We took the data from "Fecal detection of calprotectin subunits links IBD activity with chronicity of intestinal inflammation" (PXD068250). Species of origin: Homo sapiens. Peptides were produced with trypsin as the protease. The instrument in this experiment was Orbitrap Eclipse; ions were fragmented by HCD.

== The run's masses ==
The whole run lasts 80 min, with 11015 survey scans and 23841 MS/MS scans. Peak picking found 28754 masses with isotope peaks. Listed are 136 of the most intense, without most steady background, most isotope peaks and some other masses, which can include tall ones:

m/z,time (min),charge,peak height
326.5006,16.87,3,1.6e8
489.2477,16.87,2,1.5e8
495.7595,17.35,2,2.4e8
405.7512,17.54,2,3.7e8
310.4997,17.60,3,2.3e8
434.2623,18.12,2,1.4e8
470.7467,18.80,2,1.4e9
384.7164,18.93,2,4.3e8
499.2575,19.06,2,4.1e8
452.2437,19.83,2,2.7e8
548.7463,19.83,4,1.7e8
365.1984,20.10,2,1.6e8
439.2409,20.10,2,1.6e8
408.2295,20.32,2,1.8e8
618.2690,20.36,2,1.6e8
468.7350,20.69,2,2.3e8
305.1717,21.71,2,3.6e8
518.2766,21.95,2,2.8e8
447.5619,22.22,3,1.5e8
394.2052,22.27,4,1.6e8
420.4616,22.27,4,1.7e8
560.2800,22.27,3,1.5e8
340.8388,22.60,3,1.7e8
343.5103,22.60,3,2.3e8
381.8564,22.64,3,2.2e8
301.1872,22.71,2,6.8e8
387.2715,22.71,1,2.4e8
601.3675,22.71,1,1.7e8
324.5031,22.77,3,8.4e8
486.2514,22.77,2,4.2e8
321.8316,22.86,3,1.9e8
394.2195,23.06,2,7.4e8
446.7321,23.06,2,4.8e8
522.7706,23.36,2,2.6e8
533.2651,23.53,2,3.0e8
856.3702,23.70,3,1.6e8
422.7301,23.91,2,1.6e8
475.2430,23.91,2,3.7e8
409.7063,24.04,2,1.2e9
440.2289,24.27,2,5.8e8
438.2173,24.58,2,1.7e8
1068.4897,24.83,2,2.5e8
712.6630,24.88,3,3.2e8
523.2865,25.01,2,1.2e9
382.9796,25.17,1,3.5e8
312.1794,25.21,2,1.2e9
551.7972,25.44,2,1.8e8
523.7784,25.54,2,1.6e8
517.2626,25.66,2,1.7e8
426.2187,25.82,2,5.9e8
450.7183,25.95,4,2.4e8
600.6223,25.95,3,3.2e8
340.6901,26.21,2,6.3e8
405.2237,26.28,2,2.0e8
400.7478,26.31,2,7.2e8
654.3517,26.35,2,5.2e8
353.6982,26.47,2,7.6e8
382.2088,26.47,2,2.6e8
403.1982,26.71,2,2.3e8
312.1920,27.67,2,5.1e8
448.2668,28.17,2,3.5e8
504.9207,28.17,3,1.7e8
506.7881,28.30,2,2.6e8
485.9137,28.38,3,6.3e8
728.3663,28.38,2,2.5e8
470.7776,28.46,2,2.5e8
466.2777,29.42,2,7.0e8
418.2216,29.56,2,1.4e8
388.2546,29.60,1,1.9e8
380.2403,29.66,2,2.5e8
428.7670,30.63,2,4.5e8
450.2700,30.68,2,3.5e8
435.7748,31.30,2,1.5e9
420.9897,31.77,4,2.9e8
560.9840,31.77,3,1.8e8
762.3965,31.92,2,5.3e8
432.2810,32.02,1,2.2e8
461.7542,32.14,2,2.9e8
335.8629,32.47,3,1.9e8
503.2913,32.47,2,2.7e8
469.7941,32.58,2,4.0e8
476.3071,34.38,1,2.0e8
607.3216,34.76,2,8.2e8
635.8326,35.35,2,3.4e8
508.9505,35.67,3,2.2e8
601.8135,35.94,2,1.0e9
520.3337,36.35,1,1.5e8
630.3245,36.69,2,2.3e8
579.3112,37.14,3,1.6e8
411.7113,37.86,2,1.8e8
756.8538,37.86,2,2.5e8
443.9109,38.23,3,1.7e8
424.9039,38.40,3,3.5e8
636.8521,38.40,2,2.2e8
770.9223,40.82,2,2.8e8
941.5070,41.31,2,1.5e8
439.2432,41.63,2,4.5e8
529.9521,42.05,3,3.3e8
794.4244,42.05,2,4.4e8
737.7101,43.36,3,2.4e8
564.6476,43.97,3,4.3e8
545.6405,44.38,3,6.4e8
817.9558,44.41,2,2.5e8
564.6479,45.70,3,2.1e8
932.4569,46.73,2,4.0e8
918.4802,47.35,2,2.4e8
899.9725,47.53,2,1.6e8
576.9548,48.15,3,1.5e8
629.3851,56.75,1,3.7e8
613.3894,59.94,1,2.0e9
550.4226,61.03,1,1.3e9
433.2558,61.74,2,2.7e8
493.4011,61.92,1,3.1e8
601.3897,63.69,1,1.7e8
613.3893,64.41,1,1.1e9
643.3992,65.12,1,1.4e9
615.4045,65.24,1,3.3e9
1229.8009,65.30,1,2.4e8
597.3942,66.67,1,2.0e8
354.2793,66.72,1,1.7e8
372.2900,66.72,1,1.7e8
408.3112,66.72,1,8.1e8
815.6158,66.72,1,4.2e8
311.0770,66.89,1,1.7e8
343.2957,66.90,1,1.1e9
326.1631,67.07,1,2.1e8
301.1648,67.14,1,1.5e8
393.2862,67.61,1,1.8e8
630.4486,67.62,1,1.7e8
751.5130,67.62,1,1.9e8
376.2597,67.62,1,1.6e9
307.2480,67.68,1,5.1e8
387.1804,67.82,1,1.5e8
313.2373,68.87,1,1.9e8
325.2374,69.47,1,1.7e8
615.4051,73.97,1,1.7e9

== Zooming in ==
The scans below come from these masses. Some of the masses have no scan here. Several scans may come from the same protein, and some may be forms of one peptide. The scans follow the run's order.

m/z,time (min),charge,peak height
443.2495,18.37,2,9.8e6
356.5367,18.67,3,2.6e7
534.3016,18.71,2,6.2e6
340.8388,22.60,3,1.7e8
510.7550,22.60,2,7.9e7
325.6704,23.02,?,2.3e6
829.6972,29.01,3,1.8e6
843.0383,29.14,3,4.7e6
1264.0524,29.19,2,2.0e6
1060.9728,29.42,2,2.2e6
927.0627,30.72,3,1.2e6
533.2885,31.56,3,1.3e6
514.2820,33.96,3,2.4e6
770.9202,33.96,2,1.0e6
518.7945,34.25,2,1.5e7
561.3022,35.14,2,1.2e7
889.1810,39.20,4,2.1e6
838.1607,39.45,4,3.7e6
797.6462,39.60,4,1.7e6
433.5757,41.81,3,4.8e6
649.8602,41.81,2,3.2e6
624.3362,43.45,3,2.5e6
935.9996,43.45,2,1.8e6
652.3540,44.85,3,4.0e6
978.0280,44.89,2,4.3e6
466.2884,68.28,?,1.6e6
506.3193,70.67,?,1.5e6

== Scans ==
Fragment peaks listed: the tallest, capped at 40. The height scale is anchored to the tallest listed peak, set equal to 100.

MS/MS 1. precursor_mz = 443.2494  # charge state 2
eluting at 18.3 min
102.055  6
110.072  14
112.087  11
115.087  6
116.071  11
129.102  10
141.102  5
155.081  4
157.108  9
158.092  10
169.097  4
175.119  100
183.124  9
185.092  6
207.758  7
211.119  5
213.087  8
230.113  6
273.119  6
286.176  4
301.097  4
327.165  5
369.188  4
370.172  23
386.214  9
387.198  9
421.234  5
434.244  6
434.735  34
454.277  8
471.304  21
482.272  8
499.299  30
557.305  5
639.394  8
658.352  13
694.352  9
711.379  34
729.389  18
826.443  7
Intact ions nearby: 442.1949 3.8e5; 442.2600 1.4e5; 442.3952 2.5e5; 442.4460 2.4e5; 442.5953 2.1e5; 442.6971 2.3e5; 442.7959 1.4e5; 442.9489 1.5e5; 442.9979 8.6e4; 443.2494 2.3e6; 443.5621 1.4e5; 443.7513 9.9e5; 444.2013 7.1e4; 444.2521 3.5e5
Assignment: RATGIPDR (99%)
Assignments:
175.119: y1
387.198: y3
557.305: y5
658.352: y6
729.389: y7
386.214: b4
499.299: b5
711.379: b7
157.108: y1-H2O
158.092: y1-NH3
273.119: y2-NH3
370.172: y3-NH3
211.119: b2-NH3
369.188: b4-NH3
482.272: b5-NH3
694.352: b7-NH3
471.304: a5
434.244: precursor-H2O++
434.735: precursor-NH3++
185.092: PD-CO internal
213.087: PD internal
230.113: ATG internal
112.087: imm(R-NH3)

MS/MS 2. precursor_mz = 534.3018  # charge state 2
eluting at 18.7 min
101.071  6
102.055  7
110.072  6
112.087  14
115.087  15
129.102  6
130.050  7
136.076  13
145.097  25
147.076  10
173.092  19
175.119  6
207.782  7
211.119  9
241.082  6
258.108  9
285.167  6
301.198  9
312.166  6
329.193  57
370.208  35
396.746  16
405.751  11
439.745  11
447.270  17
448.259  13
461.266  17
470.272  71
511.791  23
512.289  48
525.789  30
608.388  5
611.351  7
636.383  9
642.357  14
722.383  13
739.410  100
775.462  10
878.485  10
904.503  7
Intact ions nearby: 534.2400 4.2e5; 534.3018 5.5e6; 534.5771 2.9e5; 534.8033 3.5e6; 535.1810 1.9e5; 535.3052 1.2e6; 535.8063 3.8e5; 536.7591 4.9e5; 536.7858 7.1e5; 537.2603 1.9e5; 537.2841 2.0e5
Assignment: TARPPLREQ (99%)
Assignments:
147.076: y1
642.357: y5
739.410: y6
370.208: y6++
448.259: y7++
173.092: b2
329.193: b3
636.383: b6
396.746: b7++
461.266: b8++
130.050: y1-NH3
258.108: y2-H2O
722.383: y6-NH3
878.485: y7-NH3
439.745: y7-NH3++
312.166: b3-NH3
775.462: b7-NH3
904.503: b8-NH3
145.097: a2
301.198: a3
608.388: a6
525.789: precursor-NH3++
101.071: imm(Q)
102.055: imm(E)
112.087: imm(R-NH3)

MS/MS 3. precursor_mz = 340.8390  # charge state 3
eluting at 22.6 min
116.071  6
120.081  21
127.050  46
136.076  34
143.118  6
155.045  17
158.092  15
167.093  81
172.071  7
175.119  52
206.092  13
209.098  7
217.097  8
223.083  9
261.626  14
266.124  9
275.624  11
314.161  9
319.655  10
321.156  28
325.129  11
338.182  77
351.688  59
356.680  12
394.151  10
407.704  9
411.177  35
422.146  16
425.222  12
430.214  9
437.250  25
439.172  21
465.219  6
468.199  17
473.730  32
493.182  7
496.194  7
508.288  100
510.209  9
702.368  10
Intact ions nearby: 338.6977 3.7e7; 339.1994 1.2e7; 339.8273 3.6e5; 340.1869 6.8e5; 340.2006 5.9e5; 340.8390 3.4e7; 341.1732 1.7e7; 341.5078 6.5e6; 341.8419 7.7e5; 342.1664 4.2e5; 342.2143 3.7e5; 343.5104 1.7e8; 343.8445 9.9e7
Assignment: GNFH[+57.0215]AVYR (90%)
Assignments:
175.119: y1
338.182: y2
437.250: y3
508.288: y4
702.368: y5
351.688: y5++
425.222: y6++
172.071: b2
158.092: y1-NH3
321.156: y2-NH3
473.730: y7-NH3++
155.045: b2-NH3
496.194: b4-NH3
266.124: H[+57.0215]A internal
120.081: imm(F)
136.076: imm(Y)

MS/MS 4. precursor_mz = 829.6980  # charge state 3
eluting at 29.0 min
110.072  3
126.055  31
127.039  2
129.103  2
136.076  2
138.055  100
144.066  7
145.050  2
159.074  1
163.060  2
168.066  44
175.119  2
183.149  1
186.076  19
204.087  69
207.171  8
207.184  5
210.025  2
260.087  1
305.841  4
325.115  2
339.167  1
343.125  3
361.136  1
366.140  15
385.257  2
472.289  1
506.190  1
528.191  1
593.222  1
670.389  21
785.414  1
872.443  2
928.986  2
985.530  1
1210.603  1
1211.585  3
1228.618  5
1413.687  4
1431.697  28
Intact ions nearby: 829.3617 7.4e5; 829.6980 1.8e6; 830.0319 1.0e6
Assignment: EN[+1257.4494]ISDPTSPLR selected as M+1 (90%)
Assignments:
175.119: y1
385.257: y3
472.289: y4
670.389: y6
785.414: y7
872.443: y8
985.530: y9
339.167: b3-H2O
138.055: HexNAc fragment
144.066: HexNAc fragment
168.066: HexNAc-2H2O
186.076: HexNAc-H2O
204.087: HexNAc
366.140: HexHexNAc
528.191: Hex2HexNAc
1228.618: Y0
1431.697: Y1

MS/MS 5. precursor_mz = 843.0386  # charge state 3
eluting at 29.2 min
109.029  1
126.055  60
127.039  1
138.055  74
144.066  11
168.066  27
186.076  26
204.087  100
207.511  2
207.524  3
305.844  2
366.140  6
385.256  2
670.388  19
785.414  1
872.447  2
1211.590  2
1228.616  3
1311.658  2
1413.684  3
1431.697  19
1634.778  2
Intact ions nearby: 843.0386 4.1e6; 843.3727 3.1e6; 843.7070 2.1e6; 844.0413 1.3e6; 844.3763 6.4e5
Assignment: EN[+1298.4760]ISDPTSPLR (90%)
Assignments:
385.256: y3
670.388: y6
785.414: y7
872.447: y8
138.055: HexNAc fragment
144.066: HexNAc fragment
168.066: HexNAc-2H2O
186.076: HexNAc-H2O
204.087: HexNAc
366.140: HexHexNAc
1228.616: Y0
1431.697: Y1
1634.778: Y2

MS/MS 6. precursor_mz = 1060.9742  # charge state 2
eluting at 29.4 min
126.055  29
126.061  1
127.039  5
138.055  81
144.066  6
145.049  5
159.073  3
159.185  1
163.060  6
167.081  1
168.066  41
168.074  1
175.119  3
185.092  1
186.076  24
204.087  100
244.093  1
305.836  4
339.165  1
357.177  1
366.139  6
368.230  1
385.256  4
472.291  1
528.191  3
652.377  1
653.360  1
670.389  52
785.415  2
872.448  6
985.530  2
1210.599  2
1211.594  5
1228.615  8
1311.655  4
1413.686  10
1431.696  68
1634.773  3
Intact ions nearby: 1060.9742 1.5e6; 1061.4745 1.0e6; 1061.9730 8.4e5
Assignment: EN[+892.3172]ISDPTSPLR (90%)
Assignments:
175.119: y1
385.256: y3
472.291: y4
670.389: y6
785.415: y7
872.448: y8
985.530: y9
244.093: b2
357.177: b3
368.230: y3-NH3
652.377: y6-H2O
653.360: y6-NH3
339.165: b3-H2O
138.055: HexNAc fragment
144.066: HexNAc fragment
168.066: HexNAc-2H2O
186.076: HexNAc-H2O
204.087: HexNAc
366.139: HexHexNAc
528.191: Hex2HexNAc
1228.615: Y0
1431.696: Y1
1634.773: Y2
167.081: SP-H2O internal
185.092: SP internal

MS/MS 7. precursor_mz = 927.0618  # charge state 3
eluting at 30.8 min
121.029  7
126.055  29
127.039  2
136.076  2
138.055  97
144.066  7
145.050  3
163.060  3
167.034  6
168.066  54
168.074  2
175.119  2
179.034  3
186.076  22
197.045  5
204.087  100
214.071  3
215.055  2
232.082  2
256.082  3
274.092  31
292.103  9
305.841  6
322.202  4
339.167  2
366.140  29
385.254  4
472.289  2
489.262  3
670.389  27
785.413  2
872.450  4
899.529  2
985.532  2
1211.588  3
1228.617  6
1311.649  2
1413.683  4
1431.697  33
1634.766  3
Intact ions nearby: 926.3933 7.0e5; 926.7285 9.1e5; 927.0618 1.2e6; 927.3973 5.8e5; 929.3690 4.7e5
Assignment: EN[+1548.5448]ISDPTSPLR selected as M+2 (90%)
Assignments:
175.119: y1
385.254: y3
472.289: y4
670.389: y6
785.413: y7
872.450: y8
985.532: y9
339.167: b3-H2O
138.055: HexNAc fragment
144.066: HexNAc fragment
168.066: HexNAc-2H2O
186.076: HexNAc-H2O
204.087: HexNAc
274.092: NeuAc-H2O
292.103: NeuAc
366.140: HexHexNAc
1228.617: Y0
1431.697: Y1
1634.766: Y2

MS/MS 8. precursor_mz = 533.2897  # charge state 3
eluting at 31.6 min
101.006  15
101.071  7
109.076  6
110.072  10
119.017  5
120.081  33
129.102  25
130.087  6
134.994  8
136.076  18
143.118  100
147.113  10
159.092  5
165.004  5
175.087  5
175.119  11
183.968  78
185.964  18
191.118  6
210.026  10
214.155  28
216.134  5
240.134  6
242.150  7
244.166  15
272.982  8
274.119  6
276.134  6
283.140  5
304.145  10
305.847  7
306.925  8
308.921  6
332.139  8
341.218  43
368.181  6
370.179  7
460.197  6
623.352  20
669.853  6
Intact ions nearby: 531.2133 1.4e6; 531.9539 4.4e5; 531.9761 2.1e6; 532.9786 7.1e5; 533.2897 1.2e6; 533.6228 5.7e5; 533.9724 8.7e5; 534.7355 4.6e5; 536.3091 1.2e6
Assignment: [+57.0215]-LSWFQQKPGQPPK (35%)
Assignments:
147.113: y1
244.166: y2
341.218: y3
623.352: y6
129.102: y1-H2O
130.087: y1-NH3
240.134: b2-H2O
143.118: a1
283.140: PGQ internal
101.071: imm(Q)
120.081: imm(F)
159.092: imm(W)

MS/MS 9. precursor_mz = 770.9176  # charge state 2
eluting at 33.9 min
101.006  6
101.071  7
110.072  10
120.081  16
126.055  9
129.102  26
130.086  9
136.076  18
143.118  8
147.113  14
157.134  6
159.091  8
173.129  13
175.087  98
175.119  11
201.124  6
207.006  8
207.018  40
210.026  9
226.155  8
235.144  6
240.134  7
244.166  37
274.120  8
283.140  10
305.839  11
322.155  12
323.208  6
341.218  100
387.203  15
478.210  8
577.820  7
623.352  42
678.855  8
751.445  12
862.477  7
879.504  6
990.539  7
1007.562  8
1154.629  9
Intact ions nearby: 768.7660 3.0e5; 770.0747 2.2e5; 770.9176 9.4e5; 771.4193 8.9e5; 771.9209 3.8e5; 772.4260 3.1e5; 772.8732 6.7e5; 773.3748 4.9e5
Assignment: LSWFQQKPGQPPK (99%)
Assignments:
147.113: y1
244.166: y2
341.218: y3
623.352: y6
751.445: y7
879.504: y8
1007.562: y9
1154.629: y10
577.820: y10++
201.124: b2
387.203: b3
129.102: y1-H2O
130.086: y1-NH3
226.155: y2-H2O
323.208: y3-H2O
862.477: y8-NH3
990.539: y9-NH3
173.129: a2
274.120: SW internal
283.140: PGQ internal
101.071: imm(Q)
120.081: imm(F)
159.091: imm(W)

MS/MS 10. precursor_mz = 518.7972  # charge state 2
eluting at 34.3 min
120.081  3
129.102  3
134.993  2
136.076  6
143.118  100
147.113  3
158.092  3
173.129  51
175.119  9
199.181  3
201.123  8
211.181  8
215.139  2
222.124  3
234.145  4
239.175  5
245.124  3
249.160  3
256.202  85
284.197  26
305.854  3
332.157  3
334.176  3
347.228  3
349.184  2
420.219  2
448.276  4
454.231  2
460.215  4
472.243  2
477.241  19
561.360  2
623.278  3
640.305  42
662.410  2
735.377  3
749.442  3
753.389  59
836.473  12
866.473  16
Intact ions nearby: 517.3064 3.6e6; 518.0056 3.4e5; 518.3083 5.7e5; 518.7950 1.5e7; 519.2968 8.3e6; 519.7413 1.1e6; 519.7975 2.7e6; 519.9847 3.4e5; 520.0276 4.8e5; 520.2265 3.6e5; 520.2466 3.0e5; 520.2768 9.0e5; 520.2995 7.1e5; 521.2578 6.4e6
Assignment: [+57.0215]-LLIYGASSR (85%)
Assignments:
175.119: y1
349.184: y3
420.219: y4
477.241: y5
640.305: y6
753.389: y7
866.473: y8
284.197: b2
158.092: y1-NH3
245.124: y2-NH3
332.157: y3-NH3
460.215: y5-NH3
623.278: y6-NH3
735.377: y7-H2O
143.118: a1
256.202: a2
334.176: IYG internal
136.076: imm(Y)

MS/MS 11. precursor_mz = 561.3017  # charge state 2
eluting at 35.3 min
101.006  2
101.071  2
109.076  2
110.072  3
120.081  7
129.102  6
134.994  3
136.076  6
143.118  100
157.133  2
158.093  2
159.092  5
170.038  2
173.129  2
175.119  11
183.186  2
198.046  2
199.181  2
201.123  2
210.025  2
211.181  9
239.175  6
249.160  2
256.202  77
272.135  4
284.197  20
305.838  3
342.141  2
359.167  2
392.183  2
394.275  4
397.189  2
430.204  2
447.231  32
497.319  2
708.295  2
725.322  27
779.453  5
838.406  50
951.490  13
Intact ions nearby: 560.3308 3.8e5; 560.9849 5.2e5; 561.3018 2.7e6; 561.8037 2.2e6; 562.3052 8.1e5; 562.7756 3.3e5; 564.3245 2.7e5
Assignment: [+57.0215]-LLIYDASNR (90%)
Assignments:
175.119: y1
447.231: y4
725.322: y6
838.406: y7
951.490: y8
284.197: b2
158.093: y1-NH3
272.135: y2-NH3
359.167: y3-NH3
430.204: y4-NH3
708.295: y6-NH3
143.118: a1
256.202: a2
392.183: IYD internal
136.076: imm(Y)

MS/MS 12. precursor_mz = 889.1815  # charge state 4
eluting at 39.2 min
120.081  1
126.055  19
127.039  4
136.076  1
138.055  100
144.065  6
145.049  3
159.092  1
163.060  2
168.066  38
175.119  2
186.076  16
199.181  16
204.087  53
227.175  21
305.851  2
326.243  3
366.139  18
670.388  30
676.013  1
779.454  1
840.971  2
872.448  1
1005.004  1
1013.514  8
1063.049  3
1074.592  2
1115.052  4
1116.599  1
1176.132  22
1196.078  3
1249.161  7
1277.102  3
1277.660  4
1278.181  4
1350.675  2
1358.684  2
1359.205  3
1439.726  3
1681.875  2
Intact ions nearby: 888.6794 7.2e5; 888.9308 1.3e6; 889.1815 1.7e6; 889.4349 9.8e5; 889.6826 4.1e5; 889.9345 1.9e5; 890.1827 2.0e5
Assignment: IIVPLNNREN[+1403.5073]ISDPTSPLR selected as M+2 (90%)
Assignments:
175.119: y1
670.388: y6
872.448: y8
227.175: b2
326.243: b3
199.181: a2
138.055: HexNAc fragment
144.065: HexNAc fragment
168.066: HexNAc-2H2O
186.076: HexNAc-H2O
204.087: HexNAc
366.139: HexHexNAc
1074.592: Y0++
1176.132: Y1++
1249.161: Y1+Fuc++
1277.660: Y2++
1439.726: Y4++

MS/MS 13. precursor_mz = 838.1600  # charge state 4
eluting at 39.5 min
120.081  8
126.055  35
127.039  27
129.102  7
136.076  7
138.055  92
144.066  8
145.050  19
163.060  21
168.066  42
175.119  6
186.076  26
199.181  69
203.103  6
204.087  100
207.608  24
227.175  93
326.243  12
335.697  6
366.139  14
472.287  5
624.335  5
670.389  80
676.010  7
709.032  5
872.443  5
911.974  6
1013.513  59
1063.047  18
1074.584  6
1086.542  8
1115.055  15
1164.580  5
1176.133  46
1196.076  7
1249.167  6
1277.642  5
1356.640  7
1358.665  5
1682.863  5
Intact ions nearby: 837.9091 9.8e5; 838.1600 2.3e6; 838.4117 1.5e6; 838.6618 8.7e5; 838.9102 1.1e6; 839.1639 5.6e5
Assignment: IIVPLNNREN[+1200.4280]ISDPTSPLR selected as M+1 (90%)
Assignments:
175.119: y1
472.287: y4
670.389: y6
335.697: y6++
872.443: y8
911.974: y16++
227.175: b2
326.243: b3
199.181: a2
138.055: HexNAc fragment
144.066: HexNAc fragment
168.066: HexNAc-2H2O
186.076: HexNAc-H2O
204.087: HexNAc
366.139: HexHexNAc
1074.584: Y0++
1176.133: Y1++
1249.167: Y1+Fuc++

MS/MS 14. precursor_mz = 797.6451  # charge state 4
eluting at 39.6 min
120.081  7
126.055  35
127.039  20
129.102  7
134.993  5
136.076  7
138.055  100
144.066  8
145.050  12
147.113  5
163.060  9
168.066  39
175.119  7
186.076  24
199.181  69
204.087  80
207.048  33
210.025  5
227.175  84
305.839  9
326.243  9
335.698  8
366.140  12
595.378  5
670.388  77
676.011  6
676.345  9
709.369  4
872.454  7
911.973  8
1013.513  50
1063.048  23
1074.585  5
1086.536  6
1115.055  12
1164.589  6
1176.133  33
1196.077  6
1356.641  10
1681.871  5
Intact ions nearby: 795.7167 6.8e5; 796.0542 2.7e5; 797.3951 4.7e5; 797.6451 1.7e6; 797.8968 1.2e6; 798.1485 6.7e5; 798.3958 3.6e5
Assignment: IIVPLNNREN[+1038.3751]ISDPTSPLR selected as M+1 (90%)
Assignments:
175.119: y1
670.388: y6
335.698: y6++
872.454: y8
911.973: y16++
227.175: b2
326.243: b3
199.181: a2
138.055: HexNAc fragment
144.066: HexNAc fragment
168.066: HexNAc-2H2O
186.076: HexNAc-H2O
204.087: HexNAc
366.140: HexHexNAc
1074.585: Y0++
1176.133: Y1++

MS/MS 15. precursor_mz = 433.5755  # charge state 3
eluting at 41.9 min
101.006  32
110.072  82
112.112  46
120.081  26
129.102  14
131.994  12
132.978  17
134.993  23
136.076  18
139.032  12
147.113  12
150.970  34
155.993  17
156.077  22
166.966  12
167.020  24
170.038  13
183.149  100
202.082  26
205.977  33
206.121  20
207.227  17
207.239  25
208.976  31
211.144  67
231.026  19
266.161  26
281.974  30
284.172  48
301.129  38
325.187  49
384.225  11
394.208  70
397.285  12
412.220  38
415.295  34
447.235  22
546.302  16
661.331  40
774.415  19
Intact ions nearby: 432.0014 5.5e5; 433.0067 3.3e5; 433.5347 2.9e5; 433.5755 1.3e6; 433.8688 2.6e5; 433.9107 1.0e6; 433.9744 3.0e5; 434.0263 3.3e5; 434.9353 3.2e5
Assignment: [+26.0157]-ALNSIIDVYHK (90%)
Assignments:
147.113: y1
284.172: y2
447.235: y3
546.302: y4
661.331: y5
774.415: y6
211.144: b2
325.187: b3
412.220: b4
129.102: y1-H2O
266.161: y2-H2O
394.208: b4-H2O
183.149: a2
384.225: a4
202.082: NS internal
301.129: YH internal
110.072: imm(H)
136.076: imm(Y)

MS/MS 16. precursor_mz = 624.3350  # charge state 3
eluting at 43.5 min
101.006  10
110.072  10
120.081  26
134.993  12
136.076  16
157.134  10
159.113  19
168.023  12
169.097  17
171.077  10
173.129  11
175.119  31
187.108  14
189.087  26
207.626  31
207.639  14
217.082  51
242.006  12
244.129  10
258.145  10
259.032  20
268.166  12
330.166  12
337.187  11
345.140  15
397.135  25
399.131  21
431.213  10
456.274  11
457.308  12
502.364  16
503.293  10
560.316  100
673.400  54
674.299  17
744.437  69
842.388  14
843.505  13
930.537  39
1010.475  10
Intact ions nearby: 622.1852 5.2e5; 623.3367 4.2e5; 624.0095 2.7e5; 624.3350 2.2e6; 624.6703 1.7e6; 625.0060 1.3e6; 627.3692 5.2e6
Assignment: SELTQDPAVSVALGQTVR (99%)
Assignments:
175.119: y1
503.293: y4
560.316: y5
673.400: y6
744.437: y7
843.505: y8
930.537: y9
217.082: b2
330.166: b3
431.213: b4
674.299: b6
842.388: b8
1010.475: b10-H2O
189.087: a2
159.113: VS-CO internal
169.097: PA internal
187.108: VS internal
258.145: AVS internal
268.166: PAV internal
345.140: TQD internal

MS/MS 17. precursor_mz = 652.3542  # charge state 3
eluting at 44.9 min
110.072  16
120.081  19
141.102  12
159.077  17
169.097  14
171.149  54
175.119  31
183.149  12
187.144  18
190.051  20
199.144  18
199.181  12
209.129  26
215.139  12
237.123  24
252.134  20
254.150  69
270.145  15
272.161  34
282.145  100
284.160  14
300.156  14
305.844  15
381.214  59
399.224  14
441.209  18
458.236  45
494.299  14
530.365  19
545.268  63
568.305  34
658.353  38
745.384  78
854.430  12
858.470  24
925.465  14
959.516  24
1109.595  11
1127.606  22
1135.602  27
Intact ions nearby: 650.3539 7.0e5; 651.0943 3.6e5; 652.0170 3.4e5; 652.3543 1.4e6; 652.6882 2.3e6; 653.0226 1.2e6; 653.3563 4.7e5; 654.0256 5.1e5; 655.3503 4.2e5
Assignment: GEIVLTQSPATLSLSPGER (95%)
Assignments:
175.119: y1
458.236: y4
545.268: y5
658.353: y6
745.384: y7
858.470: y8
959.516: y9
1127.606: y11
300.156: b3
399.224: b4
441.209: y4-NH3
1109.595: y11-H2O
282.145: b3-H2O
381.214: b4-H2O
494.299: b5-H2O
159.077: a2
272.161: a3
141.102: PA-CO internal
169.097: PA internal
187.144: LT-CO internal
215.139: LT internal
252.134: PAT-H2O internal
270.145: PAT internal

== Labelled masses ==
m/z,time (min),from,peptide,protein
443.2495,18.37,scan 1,RATGIPDR,IGKV3-20 (or a close relative)
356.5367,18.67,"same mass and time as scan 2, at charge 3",TARPPLREQ,-
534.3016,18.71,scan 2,TARPPLREQ,-
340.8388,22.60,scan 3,GNFH[+57.0215]AVYR,S100A8
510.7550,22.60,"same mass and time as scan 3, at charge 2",GNFH[+57.0215]AVYR,S100A8
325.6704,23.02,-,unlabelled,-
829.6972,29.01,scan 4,EN[+1257.4494]ISDPTSPLR selected as M+1,JCHAIN
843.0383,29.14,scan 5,EN[+1298.4760]ISDPTSPLR,JCHAIN
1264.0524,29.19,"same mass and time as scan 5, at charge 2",EN[+1298.4760]ISDPTSPLR,JCHAIN
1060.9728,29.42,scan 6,EN[+892.3172]ISDPTSPLR,JCHAIN
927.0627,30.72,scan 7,EN[+1548.5448]ISDPTSPLR selected as M+2,JCHAIN
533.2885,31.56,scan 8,[+57.0215]-LSWFQQKPGQPPK (only a guess),-
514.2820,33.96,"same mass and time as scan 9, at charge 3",LSWFQQKPGQPPK,-
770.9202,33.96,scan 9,LSWFQQKPGQPPK,-
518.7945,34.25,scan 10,[+57.0215]-LLIYGASSR,IGKV3-20
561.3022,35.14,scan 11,[+57.0215]-LLIYDASNR,IGKV3D-11 (or a close relative)
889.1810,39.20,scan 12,IIVPLNNREN[+1403.5073]ISDPTSPLR selected as M+2,JCHAIN
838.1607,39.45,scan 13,IIVPLNNREN[+1200.4280]ISDPTSPLR selected as M+1,JCHAIN
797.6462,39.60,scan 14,IIVPLNNREN[+1038.3751]ISDPTSPLR selected as M+1,JCHAIN
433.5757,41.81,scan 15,[+26.0157]-ALNSIIDVYHK,S100A8
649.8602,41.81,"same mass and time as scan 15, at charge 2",[+26.0157]-ALNSIIDVYHK,S100A8
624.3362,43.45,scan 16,SELTQDPAVSVALGQTVR,IGLV3-19
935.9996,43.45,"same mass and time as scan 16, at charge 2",SELTQDPAVSVALGQTVR,IGLV3-19
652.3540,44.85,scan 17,GEIVLTQSPATLSLSPGER,IGKV3D-11 (or a close relative)
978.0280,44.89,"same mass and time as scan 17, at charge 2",GEIVLTQSPATLSLSPGER,IGKV3D-11 (or a close relative)
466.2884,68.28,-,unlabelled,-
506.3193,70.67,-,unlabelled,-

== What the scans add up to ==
- Scans 1 and 10: 2 peptides of Immunoglobulin kappa variable 3-20 (IGKV3-20, P01619). These scans cover residues 67-82 of its 116 residues. 1 of the peptides could also come from a close relative.
- Scans 3 and 15: 2 peptides of Protein S100-A8 (S100A8, P05109). These scans cover residues 8-18 and 24-31 of its 93 residues.
- Scans 4, 5, 6, 7, 12, 13 and 14: 2 peptides of Immunoglobulin J chain (JCHAIN, P01591). These scans cover residues 62-80 of its 159 residues.
- Scans 11 and 17: 2 peptides of Immunoglobulin kappa variable 3D-11 (IGKV3D-11, A0A0A0MRZ8). These scans cover residues 20-38 and 66-74 of its 115 residues. Each could also come from a close relative.